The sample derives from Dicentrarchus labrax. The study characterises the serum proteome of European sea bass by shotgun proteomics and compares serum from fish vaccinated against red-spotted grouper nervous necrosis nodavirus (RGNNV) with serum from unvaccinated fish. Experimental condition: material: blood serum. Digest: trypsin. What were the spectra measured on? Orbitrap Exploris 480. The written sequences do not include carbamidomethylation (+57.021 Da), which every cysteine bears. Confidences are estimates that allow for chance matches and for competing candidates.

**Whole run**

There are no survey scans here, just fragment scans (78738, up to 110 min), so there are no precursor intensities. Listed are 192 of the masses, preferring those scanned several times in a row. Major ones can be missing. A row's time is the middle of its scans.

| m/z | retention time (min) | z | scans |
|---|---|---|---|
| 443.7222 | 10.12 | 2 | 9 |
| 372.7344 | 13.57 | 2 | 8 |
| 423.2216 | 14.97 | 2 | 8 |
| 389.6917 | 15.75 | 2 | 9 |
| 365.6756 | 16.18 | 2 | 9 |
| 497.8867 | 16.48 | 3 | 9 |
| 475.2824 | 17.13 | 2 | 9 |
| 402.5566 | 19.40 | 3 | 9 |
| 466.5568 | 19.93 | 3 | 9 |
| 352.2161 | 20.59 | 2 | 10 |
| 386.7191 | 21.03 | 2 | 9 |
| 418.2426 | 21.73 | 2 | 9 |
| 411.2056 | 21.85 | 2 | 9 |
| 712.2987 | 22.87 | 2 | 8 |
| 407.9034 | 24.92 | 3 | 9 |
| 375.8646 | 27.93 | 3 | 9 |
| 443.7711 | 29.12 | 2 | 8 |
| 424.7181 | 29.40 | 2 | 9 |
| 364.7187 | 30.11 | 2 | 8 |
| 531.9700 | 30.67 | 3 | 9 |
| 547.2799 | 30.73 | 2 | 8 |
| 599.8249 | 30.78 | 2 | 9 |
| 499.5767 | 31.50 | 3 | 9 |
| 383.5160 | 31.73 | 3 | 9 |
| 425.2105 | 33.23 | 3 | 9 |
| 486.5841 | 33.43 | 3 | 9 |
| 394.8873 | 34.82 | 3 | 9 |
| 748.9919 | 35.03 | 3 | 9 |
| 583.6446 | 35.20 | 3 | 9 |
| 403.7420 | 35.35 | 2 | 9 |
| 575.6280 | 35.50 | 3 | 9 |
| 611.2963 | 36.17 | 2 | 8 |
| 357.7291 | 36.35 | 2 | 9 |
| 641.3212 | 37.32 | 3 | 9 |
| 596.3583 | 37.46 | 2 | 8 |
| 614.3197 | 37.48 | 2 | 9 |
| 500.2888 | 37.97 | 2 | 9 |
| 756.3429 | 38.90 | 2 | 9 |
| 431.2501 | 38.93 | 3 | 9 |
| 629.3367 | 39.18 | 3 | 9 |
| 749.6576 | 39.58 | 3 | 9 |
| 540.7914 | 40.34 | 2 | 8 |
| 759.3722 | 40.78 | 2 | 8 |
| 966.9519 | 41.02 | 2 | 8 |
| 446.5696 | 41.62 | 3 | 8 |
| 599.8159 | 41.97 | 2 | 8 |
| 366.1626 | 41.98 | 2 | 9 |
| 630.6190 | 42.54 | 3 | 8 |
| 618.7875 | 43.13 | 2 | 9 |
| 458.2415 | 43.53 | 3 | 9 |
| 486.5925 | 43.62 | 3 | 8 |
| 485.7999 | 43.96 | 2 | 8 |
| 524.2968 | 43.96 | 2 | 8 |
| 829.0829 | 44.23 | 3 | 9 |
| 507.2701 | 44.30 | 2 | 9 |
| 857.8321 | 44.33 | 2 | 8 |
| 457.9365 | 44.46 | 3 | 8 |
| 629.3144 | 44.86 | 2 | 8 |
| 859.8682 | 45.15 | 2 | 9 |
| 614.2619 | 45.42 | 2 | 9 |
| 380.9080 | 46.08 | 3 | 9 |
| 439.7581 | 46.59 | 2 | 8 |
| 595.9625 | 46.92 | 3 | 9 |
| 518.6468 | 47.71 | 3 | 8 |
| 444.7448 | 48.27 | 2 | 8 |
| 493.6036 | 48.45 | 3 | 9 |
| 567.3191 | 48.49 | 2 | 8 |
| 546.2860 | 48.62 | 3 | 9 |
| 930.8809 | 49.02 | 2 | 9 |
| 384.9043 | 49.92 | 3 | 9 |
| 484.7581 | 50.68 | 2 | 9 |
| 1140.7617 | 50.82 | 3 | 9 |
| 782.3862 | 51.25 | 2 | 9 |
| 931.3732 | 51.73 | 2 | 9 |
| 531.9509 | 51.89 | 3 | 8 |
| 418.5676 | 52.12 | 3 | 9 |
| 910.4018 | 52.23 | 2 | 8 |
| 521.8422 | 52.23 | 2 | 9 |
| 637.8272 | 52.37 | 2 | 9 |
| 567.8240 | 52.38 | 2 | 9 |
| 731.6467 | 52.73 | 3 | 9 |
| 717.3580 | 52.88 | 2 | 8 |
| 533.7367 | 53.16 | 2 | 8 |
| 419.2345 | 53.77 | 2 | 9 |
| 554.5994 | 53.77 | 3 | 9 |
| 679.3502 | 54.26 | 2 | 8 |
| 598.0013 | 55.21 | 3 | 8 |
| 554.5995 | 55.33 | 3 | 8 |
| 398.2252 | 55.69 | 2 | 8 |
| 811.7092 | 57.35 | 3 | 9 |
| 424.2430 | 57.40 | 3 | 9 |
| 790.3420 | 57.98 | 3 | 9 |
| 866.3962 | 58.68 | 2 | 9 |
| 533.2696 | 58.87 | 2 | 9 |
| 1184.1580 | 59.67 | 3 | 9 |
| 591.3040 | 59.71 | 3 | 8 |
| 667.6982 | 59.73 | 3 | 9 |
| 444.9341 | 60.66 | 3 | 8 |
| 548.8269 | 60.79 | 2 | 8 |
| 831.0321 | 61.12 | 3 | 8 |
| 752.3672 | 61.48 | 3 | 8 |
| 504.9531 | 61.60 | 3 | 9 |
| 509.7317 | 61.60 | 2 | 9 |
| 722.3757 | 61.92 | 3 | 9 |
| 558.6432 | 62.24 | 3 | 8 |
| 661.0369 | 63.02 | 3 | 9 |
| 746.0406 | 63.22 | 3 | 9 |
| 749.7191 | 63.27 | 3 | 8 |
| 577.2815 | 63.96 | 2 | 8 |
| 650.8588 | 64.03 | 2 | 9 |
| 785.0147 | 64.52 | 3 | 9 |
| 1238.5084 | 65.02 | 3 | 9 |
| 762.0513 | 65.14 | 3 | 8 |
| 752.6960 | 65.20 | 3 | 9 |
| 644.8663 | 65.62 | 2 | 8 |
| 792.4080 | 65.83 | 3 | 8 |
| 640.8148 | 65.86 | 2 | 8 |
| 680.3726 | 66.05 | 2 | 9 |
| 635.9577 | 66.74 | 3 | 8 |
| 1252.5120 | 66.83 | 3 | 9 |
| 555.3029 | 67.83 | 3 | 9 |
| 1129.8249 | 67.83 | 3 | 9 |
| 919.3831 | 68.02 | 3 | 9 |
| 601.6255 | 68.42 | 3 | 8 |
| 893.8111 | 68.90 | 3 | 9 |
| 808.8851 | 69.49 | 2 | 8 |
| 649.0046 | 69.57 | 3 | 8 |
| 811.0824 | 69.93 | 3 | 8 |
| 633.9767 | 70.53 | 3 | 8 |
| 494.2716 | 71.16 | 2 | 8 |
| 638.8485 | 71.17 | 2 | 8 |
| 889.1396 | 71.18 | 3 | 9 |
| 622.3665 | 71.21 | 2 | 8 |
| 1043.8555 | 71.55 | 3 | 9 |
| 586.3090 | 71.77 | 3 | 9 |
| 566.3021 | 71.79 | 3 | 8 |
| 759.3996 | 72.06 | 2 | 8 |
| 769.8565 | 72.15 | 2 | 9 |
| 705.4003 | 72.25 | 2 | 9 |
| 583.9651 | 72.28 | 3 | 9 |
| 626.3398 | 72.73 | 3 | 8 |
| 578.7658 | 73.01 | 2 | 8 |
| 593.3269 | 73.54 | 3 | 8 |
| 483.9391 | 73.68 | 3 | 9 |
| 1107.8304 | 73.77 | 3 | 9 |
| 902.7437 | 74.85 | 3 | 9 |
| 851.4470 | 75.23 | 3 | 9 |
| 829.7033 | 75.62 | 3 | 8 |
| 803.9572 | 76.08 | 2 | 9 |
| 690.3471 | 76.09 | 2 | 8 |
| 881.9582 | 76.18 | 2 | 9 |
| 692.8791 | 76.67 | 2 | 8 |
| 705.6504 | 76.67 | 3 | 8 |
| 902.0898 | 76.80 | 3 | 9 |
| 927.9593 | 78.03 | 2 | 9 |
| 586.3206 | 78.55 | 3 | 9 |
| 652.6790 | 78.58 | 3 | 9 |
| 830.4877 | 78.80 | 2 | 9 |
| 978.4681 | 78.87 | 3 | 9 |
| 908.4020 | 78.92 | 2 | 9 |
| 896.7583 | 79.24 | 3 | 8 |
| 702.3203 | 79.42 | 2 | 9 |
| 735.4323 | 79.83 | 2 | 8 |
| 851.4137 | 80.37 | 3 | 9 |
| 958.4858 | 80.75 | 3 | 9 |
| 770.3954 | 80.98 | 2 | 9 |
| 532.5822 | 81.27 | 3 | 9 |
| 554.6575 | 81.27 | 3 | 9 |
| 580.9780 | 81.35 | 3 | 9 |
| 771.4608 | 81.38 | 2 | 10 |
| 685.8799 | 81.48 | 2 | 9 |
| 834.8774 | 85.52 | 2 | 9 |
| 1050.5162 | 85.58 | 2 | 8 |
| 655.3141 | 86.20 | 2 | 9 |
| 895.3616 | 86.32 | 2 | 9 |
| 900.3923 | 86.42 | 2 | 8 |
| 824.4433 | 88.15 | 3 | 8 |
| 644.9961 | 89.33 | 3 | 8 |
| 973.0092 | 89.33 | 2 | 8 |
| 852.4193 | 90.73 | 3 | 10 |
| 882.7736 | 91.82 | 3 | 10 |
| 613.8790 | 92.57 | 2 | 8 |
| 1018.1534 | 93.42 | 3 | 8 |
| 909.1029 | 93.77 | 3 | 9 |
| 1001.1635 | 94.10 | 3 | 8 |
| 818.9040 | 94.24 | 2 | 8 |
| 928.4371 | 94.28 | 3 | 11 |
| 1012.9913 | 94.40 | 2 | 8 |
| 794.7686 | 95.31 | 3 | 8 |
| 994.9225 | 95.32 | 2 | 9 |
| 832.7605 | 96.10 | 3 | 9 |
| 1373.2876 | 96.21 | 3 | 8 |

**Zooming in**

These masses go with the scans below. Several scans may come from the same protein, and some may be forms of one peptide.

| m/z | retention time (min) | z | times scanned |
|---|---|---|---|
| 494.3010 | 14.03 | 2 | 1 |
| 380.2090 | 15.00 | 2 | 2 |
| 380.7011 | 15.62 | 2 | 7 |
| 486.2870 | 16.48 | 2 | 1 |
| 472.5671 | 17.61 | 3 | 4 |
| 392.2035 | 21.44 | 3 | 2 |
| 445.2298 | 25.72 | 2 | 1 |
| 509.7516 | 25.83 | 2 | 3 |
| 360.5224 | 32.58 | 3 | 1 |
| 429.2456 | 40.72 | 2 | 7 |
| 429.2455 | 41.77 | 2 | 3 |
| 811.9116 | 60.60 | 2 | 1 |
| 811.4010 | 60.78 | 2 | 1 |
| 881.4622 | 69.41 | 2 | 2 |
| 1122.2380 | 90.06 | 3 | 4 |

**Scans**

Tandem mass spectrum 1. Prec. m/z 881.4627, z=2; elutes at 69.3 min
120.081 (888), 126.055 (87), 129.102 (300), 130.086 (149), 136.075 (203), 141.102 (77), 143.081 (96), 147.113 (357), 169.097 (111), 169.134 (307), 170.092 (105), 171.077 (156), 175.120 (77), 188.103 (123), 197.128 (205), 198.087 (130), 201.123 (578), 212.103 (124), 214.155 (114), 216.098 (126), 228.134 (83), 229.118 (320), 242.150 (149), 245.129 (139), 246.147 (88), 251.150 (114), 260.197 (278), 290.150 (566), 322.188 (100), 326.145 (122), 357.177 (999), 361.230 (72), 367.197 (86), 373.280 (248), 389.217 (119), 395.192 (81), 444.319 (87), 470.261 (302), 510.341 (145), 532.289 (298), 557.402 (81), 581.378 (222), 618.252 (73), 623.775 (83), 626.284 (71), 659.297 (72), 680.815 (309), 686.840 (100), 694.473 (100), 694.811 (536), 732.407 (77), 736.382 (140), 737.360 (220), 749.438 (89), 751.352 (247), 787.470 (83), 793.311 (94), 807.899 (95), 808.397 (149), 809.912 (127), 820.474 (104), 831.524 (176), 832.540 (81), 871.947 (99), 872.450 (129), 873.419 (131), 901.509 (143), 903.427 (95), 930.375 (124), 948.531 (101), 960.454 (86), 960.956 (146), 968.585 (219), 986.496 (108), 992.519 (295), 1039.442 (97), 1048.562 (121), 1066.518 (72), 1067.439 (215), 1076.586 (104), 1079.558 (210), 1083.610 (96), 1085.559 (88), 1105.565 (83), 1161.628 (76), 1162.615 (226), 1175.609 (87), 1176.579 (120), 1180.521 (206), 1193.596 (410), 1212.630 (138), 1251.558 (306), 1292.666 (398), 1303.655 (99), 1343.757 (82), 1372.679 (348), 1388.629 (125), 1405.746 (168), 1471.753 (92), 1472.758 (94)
Leading candidate: DIQIVNSPYSIHFTK - 0.99
Assignments:
imm. F	120.081
y(1)-H2O	129.102
y(1)-NH3	130.086
imm. Y	136.075
y(1)	147.113
a(2)	201.123
b(2)	229.118
b(3)	357.177
b(4)	470.261
y(4)	532.289
y(6)	732.407
p-H2O++	872.450
y(8)	992.519
y(9)	1079.558
y(10)	1193.596
b(11)-H2O	1212.630
y(11)	1292.666
y(12)	1405.746

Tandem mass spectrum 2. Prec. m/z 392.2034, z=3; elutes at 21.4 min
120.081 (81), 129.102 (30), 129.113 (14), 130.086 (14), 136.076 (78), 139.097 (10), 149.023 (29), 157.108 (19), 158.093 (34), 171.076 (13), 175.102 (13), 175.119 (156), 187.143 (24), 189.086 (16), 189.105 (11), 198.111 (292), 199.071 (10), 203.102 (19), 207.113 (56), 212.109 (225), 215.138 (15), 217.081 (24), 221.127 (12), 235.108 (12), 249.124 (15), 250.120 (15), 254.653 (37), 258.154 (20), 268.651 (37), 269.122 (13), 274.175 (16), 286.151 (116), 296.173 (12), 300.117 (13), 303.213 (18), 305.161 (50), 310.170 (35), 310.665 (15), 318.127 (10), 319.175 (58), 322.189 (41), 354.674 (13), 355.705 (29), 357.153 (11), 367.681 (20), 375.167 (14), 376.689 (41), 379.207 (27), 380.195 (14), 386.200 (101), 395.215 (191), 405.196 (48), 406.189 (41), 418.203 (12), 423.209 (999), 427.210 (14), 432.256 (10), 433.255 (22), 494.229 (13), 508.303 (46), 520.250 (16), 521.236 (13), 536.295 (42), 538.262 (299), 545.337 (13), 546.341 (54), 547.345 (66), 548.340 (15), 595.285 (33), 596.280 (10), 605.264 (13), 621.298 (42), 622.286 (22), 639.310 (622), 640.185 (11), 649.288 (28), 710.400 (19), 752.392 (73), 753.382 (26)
Leading candidate: REHITDTFR - 0.99
Assignments:
imm. F	120.081
a(1)	129.113
y(1)-H2O	157.108
y(1)-NH3	158.093
y(1)	175.119
IT-CO internal	187.143
TD-CO internal	189.086
TD-H2O internal	199.071
b(3)-H2O++	203.102
b(3)++	212.109
IT internal	215.138
TD internal	217.081
TF-CO internal	221.127
TF internal	249.124
a(2)	258.154
b(4)++	268.651
b(2)-NH3	269.122
b(2)	286.151
TDT-H2O internal	300.117
y(2)-NH3	305.161
b(5)-H2O++	310.170
b(5)-NH3++	310.665
TDT internal	318.127
b(5)++	319.175
y(2)	322.189
b(6)-H2O++	367.681
b(6)++	376.689
EHI internal	380.195
p-H2O+++	386.200
a(3)	395.215
b(3)-H2O	405.196
b(7)-H2O++	418.203
b(3)	423.209
b(7)++	427.210
a(4)	508.303
y(4)-H2O	520.250
y(4)-NH3	521.236
b(4)	536.295
y(4)	538.262
y(5)-H2O	621.298
y(5)-NH3	622.286
y(5)	639.310
y(6)	752.392

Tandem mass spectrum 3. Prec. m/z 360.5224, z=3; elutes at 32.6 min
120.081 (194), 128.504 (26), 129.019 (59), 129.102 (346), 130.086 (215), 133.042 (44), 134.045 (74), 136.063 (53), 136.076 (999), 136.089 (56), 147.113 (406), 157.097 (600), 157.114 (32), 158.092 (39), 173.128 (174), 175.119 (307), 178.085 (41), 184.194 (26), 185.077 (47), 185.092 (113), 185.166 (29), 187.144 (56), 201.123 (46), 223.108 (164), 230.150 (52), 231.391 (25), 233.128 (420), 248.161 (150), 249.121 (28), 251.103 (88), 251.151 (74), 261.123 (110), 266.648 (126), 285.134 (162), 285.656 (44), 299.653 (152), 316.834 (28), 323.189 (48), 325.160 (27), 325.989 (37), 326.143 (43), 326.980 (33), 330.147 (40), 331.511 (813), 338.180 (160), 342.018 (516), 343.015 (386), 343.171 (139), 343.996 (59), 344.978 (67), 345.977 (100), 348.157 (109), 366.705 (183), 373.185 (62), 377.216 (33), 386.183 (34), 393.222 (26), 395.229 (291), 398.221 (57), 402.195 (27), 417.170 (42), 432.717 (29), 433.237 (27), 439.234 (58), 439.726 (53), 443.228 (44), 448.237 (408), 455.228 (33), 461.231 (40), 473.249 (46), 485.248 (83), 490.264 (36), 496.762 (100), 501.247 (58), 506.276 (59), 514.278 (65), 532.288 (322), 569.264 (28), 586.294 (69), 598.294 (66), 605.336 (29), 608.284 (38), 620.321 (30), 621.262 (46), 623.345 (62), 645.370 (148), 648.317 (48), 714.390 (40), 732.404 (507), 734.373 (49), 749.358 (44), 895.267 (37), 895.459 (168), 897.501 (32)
Against scan 1, the neutral mass is about 682.37 Da lighter. The peaks in common include scan 1's y(1), y(4) and y(6).
Leading candidate: SPYSIHFTK - 0.99
Assignments:
imm. F	120.081
y(1)-H2O	129.102
y(1)-NH3	130.086
imm. Y	136.076
y(1)	147.113
a(2)	157.097
SI-CO internal	173.128
b(2)	185.092
SI internal	201.123
YS-CO internal	223.108
y(2)-H2O	230.150
PY-CO internal	233.128
y(2)	248.161
FT internal	249.121
YS internal	251.103
IH internal	251.151
PY internal	261.123
y(4)++	266.648
HF internal	285.134
y(5)++	323.189
b(3)-H2O	330.147
y(8)+++	331.511
SIH internal	338.180
b(6)++	343.171
b(3)	348.157
y(6)++	366.705
y(3)-H2O	377.216
HFT internal	386.183
y(3)	395.229
IHF internal	398.221
y(7)-H2O++	439.234
y(7)-NH3++	439.726
y(7)++	448.237
SIHF internal	485.248
y(8)++	496.762
YSIH internal	501.247
y(4)-H2O	514.278
y(4)	532.288
PYSIH internal	598.294
y(5)	645.370
y(6)-H2O	714.390
y(6)	732.404
y(7)	895.459

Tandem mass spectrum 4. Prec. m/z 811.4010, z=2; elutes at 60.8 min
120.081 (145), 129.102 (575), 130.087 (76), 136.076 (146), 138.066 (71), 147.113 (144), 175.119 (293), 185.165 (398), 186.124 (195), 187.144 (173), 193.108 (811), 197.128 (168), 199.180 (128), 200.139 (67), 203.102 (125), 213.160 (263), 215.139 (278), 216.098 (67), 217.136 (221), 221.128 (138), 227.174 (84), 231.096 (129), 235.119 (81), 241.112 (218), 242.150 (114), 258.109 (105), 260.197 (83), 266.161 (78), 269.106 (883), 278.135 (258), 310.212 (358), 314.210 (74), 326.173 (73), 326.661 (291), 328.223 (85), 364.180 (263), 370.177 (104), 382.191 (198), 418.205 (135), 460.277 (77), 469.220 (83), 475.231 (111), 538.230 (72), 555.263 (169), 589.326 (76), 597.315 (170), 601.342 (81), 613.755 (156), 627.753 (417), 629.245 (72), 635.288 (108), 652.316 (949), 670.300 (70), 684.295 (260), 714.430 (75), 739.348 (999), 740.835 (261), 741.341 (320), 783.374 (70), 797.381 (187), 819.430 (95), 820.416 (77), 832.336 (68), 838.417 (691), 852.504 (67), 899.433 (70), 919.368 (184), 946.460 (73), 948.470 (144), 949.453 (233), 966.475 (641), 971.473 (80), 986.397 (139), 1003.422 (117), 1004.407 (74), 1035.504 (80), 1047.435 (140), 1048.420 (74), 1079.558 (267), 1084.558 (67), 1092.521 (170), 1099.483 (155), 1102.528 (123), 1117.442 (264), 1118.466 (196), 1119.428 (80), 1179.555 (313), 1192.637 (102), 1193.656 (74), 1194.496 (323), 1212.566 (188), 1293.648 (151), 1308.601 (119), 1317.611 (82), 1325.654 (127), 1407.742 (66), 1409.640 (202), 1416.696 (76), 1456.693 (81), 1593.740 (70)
Leading candidate: VLTESGSEMVEAELK - 0.90
Assignments:
y(1)-H2O	129.102
y(1)-NH3	130.087
y(1)	147.113
a(2)	185.165
b(2)	213.160
y(2)	260.197
b(3)	314.210
y(4)	460.277
y(7)	819.430
y(8)	948.470
y(9)	1035.504
y(10)	1092.521
y(11)	1179.555
y(12)	1308.601
y(13)	1409.640

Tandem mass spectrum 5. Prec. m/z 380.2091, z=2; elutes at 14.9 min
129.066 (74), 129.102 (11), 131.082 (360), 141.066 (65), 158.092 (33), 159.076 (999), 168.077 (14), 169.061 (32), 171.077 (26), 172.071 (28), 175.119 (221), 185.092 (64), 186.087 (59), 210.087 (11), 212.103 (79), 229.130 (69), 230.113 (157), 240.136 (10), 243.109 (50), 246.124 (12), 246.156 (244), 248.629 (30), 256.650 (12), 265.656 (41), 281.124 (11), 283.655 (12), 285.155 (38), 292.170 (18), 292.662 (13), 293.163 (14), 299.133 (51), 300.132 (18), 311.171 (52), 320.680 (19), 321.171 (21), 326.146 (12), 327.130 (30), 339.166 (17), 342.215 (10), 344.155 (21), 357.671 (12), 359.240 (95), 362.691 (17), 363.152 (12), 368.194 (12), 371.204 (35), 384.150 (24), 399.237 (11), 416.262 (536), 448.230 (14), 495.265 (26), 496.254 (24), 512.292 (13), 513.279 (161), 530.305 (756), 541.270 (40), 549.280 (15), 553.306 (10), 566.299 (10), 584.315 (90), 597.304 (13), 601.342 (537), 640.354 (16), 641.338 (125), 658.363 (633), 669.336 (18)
Leading candidate: TGANGIAR - 0.99
Assignments:
GA internal	129.066
a(2)	131.082
b(2)-H2O	141.066
y(1)-NH3	158.092
b(2)	159.076
NG internal	172.071
y(1)	175.119
AN internal	186.087
b(3)-H2O	212.103
y(2)-NH3	229.130
b(3)	230.113
GAN internal	243.109
y(2)	246.156
y(5)++	265.656
NGI internal	285.155
y(6)-NH3++	292.662
GANG internal	300.132
y(7)-NH3++	321.171
b(4)-H2O	326.146
b(4)-NH3	327.130
y(3)-NH3	342.215
b(4)	344.155
y(3)	359.240
p-H2O++	371.204
b(5)-NH3	384.150
y(4)-NH3	399.237
y(4)	416.262
b(6)-H2O	496.254
y(5)-NH3	513.279
y(5)	530.305
y(6)-NH3	584.315
y(6)	601.342
y(7)-NH3	641.338
y(7)	658.363

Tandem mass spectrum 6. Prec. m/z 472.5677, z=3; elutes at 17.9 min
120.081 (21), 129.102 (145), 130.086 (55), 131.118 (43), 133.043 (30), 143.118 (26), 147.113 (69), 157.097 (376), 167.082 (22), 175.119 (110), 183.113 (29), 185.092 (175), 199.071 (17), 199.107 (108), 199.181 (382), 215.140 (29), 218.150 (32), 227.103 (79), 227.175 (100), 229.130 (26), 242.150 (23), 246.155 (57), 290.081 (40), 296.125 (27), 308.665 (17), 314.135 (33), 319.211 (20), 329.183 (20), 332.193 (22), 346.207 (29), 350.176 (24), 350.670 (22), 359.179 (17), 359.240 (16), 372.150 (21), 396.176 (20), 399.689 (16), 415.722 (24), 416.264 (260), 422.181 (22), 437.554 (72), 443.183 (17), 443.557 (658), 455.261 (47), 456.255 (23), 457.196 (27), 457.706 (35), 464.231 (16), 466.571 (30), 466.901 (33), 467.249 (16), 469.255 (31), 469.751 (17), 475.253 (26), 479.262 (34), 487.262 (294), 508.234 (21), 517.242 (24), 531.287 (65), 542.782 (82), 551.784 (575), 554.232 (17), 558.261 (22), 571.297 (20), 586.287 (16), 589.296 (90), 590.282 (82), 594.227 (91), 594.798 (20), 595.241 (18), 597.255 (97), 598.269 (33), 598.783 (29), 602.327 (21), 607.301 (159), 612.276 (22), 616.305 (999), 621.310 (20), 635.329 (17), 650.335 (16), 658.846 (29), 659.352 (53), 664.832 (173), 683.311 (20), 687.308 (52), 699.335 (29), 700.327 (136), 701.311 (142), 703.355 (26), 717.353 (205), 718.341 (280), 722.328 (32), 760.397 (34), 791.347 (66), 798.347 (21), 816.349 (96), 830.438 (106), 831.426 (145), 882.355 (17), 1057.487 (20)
Compared with scan 5, this peptide measures about 656.28 Da heavier. Recurring here: that scan's y(1), y(2), y(3) and y(4).
Leading candidate: SPEEGRTGAN[+0.9840]GIAR - 0.99
Assignments:
a(2)	157.097
b(2)-H2O	167.082
y(1)	175.119
b(2)	185.092
PE-CO internal	199.107
PE internal	227.103
y(2)-NH3	229.130
GIA internal	242.150
y(2)	246.155
b(3)-H2O	296.125
b(3)	314.135
y(3)	359.240
y(4)	416.264
y(13)+++	443.557
y(10)++	487.262
y(5)	531.287
y(11)-H2O++	542.782
y(11)++	551.784
y(6)	602.327
y(12)-H2O++	607.301
y(12)++	616.305
y(7)	659.352
y(13)++	664.832
y(8)	760.397

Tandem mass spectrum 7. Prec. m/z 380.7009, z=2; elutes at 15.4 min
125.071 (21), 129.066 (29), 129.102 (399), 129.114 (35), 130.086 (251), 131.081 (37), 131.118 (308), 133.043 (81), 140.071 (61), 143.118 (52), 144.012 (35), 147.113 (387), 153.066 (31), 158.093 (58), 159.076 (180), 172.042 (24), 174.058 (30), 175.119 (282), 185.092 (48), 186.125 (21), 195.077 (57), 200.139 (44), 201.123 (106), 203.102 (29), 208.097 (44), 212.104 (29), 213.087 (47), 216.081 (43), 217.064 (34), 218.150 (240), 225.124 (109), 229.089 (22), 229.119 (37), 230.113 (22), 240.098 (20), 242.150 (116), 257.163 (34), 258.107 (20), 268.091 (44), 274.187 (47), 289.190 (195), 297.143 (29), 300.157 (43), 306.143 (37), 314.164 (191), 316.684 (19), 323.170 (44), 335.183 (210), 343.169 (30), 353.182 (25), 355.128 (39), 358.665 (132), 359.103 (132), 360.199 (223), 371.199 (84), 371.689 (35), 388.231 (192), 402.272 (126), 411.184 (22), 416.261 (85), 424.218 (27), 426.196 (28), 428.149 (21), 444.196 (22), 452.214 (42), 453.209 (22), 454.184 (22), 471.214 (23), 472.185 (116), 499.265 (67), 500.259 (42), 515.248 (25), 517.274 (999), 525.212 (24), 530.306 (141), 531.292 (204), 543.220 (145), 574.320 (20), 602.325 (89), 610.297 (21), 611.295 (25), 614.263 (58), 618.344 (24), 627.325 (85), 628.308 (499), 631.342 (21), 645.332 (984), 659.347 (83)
Against scan 5, the neutral mass is about 0.98 Da heavier. Shared peaks include scan 5's b(2), b(3), y(1) and y(4). Moved by the same mass: that scan's y(5) to 531.292, y(6) to 602.325, y(7) to 659.347.
Leading candidate: TGAN[+0.9840]GIAR - 0.85
Assignments:
imm. R	129.114
a(2)	131.081
y(1)-NH3	158.093
b(2)	159.076
y(1)	175.119
b(3)-H2O	212.104
b(3)	230.113
y(4)	416.261
b(6)	515.248
y(5)	531.292
y(6)	602.325
y(7)	659.347

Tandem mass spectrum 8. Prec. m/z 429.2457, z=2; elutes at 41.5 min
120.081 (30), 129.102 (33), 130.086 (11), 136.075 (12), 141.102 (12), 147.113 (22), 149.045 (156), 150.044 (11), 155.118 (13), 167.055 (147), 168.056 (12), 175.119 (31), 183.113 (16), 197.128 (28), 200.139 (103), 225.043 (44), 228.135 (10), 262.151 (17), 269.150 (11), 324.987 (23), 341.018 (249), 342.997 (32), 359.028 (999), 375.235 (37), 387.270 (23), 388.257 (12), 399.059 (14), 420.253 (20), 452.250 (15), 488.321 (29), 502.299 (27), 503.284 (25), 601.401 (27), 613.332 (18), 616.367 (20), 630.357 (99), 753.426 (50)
Leading candidate: NIQDLVR - 0.65
Assignments:
y(1)	175.119
a(2)	200.139
b(2)	228.135
y(3)	387.270
y(4)	502.299
y(5)-NH3	613.332
y(5)	630.357

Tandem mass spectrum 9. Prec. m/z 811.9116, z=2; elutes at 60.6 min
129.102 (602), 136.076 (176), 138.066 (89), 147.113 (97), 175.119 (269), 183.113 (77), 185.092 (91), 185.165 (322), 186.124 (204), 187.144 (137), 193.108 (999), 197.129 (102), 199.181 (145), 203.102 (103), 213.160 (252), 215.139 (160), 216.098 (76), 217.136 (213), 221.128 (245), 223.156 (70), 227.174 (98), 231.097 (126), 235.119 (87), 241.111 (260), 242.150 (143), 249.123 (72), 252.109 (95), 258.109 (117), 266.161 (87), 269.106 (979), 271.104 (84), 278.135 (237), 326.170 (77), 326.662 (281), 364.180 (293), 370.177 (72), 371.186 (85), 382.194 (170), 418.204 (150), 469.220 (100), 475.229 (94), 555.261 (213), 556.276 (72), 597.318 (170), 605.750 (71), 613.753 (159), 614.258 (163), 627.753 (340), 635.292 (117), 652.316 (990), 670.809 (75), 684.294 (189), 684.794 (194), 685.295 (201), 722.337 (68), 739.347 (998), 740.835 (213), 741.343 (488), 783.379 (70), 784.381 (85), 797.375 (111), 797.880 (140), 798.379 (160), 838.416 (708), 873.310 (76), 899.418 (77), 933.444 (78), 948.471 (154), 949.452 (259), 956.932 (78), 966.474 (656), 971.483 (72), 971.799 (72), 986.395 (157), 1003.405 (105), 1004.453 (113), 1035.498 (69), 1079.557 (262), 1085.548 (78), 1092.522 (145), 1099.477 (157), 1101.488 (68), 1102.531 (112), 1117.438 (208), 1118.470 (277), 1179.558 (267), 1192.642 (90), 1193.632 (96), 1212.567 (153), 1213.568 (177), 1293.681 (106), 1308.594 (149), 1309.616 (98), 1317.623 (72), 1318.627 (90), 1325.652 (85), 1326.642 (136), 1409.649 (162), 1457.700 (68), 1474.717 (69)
Leading candidate: VLTESGSEMVEAELK selected as M+1 - 0.80
Assignments:
y(1)-H2O	129.102
y(1)	147.113
a(2)	185.165
b(2)	213.160
y(8)	948.471
y(9)	1035.498
y(10)	1092.522
y(11)	1179.558
y(12)	1308.594
y(13)	1409.649
b(14)-H2O	1457.700

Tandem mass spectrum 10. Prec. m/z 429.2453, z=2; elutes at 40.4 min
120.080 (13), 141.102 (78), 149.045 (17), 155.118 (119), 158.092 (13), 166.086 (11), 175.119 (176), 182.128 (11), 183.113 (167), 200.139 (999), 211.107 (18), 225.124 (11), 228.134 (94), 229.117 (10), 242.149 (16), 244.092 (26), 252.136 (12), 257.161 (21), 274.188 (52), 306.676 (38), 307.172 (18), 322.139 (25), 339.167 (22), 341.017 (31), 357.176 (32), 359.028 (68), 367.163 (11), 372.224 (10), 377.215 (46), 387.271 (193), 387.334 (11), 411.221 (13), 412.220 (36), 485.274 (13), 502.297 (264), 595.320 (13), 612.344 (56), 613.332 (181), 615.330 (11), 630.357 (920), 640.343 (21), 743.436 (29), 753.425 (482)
Leading candidate: NIQDLVR - 0.99
Assignments:
y(1)-NH3	158.092
y(1)	175.119
a(2)	200.139
b(2)-NH3	211.107
b(2)	228.134
DL internal	229.117
IQ internal	242.149
QD internal	244.092
y(2)-NH3	257.161
y(2)	274.188
y(5)-H2O++	306.676
y(5)-NH3++	307.172
b(3)-NH3	339.167
IQD internal	357.176
y(6)++	372.224
y(3)	387.271
y(4)-NH3	485.274
y(4)	502.297
y(5)-H2O	612.344
y(5)-NH3	613.332
y(5)	630.357
y(6)	743.436

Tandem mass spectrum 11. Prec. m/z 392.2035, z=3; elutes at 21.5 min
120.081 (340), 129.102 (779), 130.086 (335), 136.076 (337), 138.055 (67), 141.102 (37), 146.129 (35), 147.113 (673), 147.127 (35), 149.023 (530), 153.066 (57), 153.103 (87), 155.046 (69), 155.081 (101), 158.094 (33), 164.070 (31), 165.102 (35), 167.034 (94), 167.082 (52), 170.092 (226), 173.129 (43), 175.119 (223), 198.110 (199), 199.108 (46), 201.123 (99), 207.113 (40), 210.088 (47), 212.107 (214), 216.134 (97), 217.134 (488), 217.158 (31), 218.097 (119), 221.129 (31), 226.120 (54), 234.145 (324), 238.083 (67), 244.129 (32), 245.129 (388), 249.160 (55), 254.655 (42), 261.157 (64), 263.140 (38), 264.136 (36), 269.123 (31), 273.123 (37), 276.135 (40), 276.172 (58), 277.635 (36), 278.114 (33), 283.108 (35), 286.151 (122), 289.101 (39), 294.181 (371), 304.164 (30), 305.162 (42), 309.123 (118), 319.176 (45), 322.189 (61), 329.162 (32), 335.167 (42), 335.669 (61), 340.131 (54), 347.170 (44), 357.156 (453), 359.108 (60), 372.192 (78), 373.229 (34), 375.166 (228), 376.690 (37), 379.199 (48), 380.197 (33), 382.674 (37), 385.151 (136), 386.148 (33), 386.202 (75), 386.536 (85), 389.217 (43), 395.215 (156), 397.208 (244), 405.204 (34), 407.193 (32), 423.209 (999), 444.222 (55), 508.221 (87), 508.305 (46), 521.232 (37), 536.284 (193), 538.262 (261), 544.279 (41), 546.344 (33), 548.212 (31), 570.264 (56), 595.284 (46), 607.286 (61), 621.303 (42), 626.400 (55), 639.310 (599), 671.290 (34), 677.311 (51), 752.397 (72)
Same precursor as scan 2 and at about the same time. The peaks in common include scan 2's b(3)++, b(5)++, b(6)++, y(1), y(2), y(4), y(5) and y(6).
Leading candidate: REHITDTFR - 0.99
Assignments:
imm. F	120.081
y(1)-NH3	158.094
y(1)	175.119
b(3)++	212.107
b(2)-NH3	269.123
b(2)	286.151
y(2)-NH3	305.162
b(5)++	319.176
y(2)	322.189
b(6)++	376.690
p-H2O+++	386.202
p-H2O+++ iso1	386.536
a(3)	395.215
b(3)-H2O	405.204
b(3)	423.209
y(4)-NH3	521.232
y(4)	538.262
y(5)-H2O	621.303
y(5)	639.310
y(6)	752.397

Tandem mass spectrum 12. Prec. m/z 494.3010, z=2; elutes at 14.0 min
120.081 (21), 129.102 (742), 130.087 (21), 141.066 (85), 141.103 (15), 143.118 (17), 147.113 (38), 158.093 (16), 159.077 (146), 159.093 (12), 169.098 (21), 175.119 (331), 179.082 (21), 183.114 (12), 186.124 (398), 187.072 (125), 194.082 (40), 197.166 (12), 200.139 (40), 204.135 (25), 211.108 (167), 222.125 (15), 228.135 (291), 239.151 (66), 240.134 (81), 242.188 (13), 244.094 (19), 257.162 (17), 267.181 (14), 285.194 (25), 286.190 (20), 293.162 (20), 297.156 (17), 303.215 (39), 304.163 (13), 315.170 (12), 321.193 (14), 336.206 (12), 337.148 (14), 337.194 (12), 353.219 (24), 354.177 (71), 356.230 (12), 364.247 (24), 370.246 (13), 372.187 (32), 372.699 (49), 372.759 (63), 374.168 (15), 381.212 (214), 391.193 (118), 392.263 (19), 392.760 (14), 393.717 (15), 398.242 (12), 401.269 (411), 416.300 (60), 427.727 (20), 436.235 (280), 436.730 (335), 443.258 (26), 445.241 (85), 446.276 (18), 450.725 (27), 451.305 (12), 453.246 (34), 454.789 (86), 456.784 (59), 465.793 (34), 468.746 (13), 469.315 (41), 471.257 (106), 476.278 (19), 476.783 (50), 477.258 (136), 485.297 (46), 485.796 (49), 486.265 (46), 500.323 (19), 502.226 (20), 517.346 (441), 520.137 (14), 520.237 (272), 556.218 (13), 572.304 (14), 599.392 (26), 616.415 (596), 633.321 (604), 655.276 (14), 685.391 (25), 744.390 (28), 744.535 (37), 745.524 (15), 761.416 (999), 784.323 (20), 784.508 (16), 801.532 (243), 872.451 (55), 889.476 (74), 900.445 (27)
Leading candidate: GEGKVTLKR - 0.99
Assignments:
y(1)-NH3	158.093
a(2)	159.077
y(1)	175.119
b(2)	187.072
b(3)	244.094
GKV internal	285.194
y(2)-NH3	286.190
EGK-H2O internal	297.156
y(2)	303.215
EGK internal	315.170
b(4)-H2O	354.177
y(6)-NH3++	364.247
b(4)	372.187
y(6)++	372.759
y(7)-H2O++	392.263
y(7)-NH3++	392.760
b(8)-H2O++	398.242
y(7)++	401.269
y(3)	416.300
b(5)-H2O	453.246
y(8)-H2O++	456.784
y(8)++	465.793
b(5)	471.257
p-H2O++	485.297
p-H2O++ iso1	485.796
y(4)-NH3	500.323
y(4)	517.346
b(6)	572.304
y(5)-NH3	599.392
y(5)	616.415
b(7)	685.391
y(7)-NH3	784.508
y(7)	801.532
Probable second peptide in the scan: VQKLESER (2+, m/z 494.77): b(2) 228.135, y(2) 304.163, b(3) 356.230, y(3) 391.193, b(4) 469.315, y(4) 520.237, y(5) 633.321, y(6) 761.416, y(7) 889.476

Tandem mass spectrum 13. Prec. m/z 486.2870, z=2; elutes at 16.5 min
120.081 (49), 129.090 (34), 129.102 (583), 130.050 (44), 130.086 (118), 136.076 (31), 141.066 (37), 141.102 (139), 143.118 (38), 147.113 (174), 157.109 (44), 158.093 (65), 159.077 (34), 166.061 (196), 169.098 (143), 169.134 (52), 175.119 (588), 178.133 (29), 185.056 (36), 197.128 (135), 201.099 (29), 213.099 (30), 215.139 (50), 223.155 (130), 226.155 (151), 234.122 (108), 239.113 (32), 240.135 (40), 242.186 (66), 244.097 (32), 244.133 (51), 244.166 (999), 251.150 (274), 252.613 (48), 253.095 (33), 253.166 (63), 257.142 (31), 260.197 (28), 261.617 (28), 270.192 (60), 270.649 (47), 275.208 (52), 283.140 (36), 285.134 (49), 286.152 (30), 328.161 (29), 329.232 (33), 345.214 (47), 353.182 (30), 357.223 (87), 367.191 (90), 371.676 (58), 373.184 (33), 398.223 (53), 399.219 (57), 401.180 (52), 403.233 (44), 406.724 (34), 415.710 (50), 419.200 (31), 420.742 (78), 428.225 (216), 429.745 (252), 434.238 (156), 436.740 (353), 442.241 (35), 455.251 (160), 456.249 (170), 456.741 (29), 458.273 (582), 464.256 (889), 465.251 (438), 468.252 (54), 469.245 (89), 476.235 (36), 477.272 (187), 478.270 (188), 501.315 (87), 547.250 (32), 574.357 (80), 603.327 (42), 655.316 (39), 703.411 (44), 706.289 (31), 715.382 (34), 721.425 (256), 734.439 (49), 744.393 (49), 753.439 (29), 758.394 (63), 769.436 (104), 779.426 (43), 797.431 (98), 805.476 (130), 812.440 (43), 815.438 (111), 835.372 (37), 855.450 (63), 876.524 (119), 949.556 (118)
Leading candidate: IHFTKTPK - 0.98
Assignments:
imm. F	120.081
y(1)-H2O	129.102
y(1)-NH3	130.086
y(1)	147.113
a(2)	223.155
y(2)-H2O	226.155
y(2)	244.166
b(2)	251.150
y(3)	345.214
b(3)	398.223
y(7)-H2O++	420.742
y(7)++	429.745
FTKT internal	478.270
y(5)	574.357
y(6)-H2O	703.411
y(6)	721.425

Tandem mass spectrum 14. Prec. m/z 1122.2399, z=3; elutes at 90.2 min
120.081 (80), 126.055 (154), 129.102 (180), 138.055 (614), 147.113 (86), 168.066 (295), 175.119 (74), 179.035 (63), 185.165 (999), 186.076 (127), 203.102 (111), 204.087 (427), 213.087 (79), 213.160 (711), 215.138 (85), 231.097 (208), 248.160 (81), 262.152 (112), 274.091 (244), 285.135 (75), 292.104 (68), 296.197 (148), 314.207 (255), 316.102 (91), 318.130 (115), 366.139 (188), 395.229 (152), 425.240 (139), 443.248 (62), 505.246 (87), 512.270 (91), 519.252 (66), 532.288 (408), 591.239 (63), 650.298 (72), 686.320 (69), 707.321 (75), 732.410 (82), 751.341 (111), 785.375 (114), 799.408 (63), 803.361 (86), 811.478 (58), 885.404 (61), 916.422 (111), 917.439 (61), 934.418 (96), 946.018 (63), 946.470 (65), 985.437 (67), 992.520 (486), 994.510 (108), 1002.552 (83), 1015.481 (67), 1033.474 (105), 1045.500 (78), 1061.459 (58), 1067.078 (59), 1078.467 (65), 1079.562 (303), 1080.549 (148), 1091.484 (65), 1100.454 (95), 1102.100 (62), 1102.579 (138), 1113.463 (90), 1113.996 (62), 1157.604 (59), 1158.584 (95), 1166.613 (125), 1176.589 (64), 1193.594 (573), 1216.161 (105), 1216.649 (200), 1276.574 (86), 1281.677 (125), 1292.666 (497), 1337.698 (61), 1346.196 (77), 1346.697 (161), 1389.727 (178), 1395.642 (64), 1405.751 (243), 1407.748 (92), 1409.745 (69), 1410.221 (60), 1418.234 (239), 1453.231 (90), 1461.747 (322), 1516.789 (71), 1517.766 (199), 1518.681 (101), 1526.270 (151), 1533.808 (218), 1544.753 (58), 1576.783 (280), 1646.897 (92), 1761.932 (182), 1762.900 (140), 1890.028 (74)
Relative to scan 1, the neutral mass is about 1602.79 Da heavier. Shared peaks include that scan's y(1), y(4), y(6), y(8), y(9), y(10), y(11) and y(12).
Leading candidate: VLTESGSEMVEAELKDIQIVNSPYSIHFTK - 0.99
Assignments:
imm. F	120.081
y(1)-H2O	129.102
y(1)	147.113
a(2)	185.165
TE-CO internal	203.102
TE-H2O internal	213.087
b(2)	213.160
LT internal	215.138
TE internal	231.097
y(2)	248.160
HF internal	285.135
b(3)-H2O	296.197
b(3)	314.207
TES internal	318.130
y(3)	395.229
b(4)-H2O	425.240
b(4)	443.248
b(5)-H2O	512.270
y(4)	532.288
y(6)	732.410
b(8)-H2O	785.375
b(9)-H2O	916.422
b(9)	934.418
y(8)	992.520
b(10)-H2O	1015.481
b(10)	1033.474
y(9)	1079.562
y(19)++	1102.100
y(20)-H2O++	1157.604
y(20)++	1166.613
y(10)-NH3	1176.589
y(10)	1193.594
y(21)++	1216.161
y(22)++	1281.677
y(11)	1292.666
y(23)-NH3++	1337.698
y(23)++	1346.196
y(23)++ iso1	1346.697
y(24)++	1389.727
y(12)	1405.751
y(25)++	1418.234
y(26)-NH3++	1453.231
y(26)++	1461.747
y(13)-NH3	1516.789
y(27)-NH3++	1517.766
y(27)++	1526.270
y(13)	1533.808
y(28)++	1576.783
y(14)	1646.897
y(15)	1761.932
y(16)	1890.028

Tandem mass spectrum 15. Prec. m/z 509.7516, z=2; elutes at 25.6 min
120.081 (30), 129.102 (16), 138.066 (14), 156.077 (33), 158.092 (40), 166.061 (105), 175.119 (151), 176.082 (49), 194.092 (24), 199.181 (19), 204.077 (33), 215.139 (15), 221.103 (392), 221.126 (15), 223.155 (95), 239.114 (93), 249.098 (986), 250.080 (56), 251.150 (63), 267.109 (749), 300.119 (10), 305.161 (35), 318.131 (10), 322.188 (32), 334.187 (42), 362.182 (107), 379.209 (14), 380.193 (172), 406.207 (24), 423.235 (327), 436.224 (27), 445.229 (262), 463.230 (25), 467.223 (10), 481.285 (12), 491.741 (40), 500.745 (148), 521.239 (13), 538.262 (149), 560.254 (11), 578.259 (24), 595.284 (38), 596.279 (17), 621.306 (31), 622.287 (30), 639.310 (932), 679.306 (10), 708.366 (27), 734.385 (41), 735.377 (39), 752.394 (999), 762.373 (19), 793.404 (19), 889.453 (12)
Relative to scan 2, this peptide measures about 156.10 Da lighter. Recurring here: scan 2's y(1), y(2), y(4), y(5) and y(6). Moved by the same mass: scan 2's b(3) to 267.109 (b(2) here), b(4) to 380.193 (b(3) here).
Leading candidate: EHITDTFR - 0.99
Assignments:
imm. F	120.081
y(1)-NH3	158.092
y(1)	175.119
IT internal	215.139
HI-CO internal	223.155
a(2)	239.114
b(2)-H2O	249.098
HI internal	251.150
b(2)	267.109
TDT-H2O internal	300.119
y(2)-NH3	305.161
TDT internal	318.131
y(2)	322.188
b(3)-H2O	362.182
b(3)	380.193
y(3)-NH3	406.207
y(3)	423.235
y(7)-H2O++	436.224
y(7)++	445.229
b(4)-H2O	463.230
HITD internal	467.223
p-H2O++	500.745
y(4)-NH3	521.239
y(4)	538.262
b(5)-H2O	578.259
y(5)-NH3	622.287
y(5)	639.310
b(6)-H2O	679.306
y(6)-H2O	734.385
y(6)	752.394
y(7)	889.453

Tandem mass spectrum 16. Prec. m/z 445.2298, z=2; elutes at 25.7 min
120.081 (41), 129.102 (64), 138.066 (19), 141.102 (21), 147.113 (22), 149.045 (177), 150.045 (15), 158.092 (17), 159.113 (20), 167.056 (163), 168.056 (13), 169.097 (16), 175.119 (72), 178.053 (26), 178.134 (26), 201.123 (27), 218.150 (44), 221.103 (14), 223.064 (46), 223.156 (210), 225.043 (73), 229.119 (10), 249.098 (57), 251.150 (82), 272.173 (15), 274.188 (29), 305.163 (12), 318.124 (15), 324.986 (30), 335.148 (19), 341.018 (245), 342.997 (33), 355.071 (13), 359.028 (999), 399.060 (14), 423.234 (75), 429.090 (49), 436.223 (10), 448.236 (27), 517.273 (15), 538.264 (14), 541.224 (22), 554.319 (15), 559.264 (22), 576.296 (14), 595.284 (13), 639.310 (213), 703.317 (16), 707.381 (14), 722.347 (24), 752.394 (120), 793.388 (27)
Compared with scan 15, the neutral mass is about 129.04 Da lighter. The peaks in common include scan 15's y(1), y(3), y(4), y(5) and y(6). Shifted by that mass: scan 15's b(3) to 251.150 (b(2) here).
Leading candidate: HITDTFR - 0.99
Assignments:
imm. F	120.081
y(1)-NH3	158.092
y(1)	175.119
a(2)	223.156
b(2)	251.150
y(2)-NH3	305.163
y(3)	423.234
p-H2O++	436.223
y(4)	538.264
y(5)	639.310
y(6)	752.394

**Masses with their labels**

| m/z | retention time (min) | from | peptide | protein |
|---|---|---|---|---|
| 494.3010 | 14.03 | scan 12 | GEGKVTLKR | Complement C3 (A0A8C4HN87) |
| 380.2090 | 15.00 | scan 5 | TGANGIAR | Complement C3 (A0A8C4HN87) |
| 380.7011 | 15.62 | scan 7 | TGAN[+0.9840]GIAR | Complement C3 (A0A8C4HN87) |
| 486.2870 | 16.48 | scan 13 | IHFTKTPK | Complement C3 (A0A8C4HN87) |
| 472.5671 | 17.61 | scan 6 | SPEEGRTGAN[+0.9840]GIAR | Complement C3 (A0A8C4HN87) |
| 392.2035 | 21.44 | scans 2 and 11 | REHITDTFR | Complement C3 (A0A8C4HN87) |
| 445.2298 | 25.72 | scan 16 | HITDTFR | Complement C3 (A0A8C4HN87) |
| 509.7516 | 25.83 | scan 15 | EHITDTFR | Complement C3 (A0A8C4HN87) |
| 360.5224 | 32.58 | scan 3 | SPYSIHFTK | Complement C3 (A0A8C4HN87) |
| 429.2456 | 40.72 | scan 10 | NIQDLVR | Complement C3 (A0A8C4HN87) |
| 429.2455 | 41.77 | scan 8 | NIQDLVR (uncertain) | Complement C3 (A0A8C4HN87), if the peptide is right |
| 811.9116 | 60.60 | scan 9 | VLTESGSEMVEAELK selected as M+1 (uncertain) | Complement C3 (A0A8C4HN87), if the peptide is right |
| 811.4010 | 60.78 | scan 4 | VLTESGSEMVEAELK | Complement C3 (A0A8C4HN87) |
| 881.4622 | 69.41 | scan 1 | DIQIVNSPYSIHFTK | Complement C3 (A0A8C4HN87) |
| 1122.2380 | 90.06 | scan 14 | VLTESGSEMVEAELKDIQIVNSPYSIHFTK | Complement C3 (A0A8C4HN87) |

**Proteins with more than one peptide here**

- Scans 1, 2, 3, 4, 5, 6, 7, 10, 11, 12, 13, 14, 15 and 16: 12 peptides of Complement C3 (LOC127354389, A0A8C4HN87). These scans cover residues 299-322, 331-363 and 395-408 of its 1641 residues. Scans 8 and 9 may belong here too.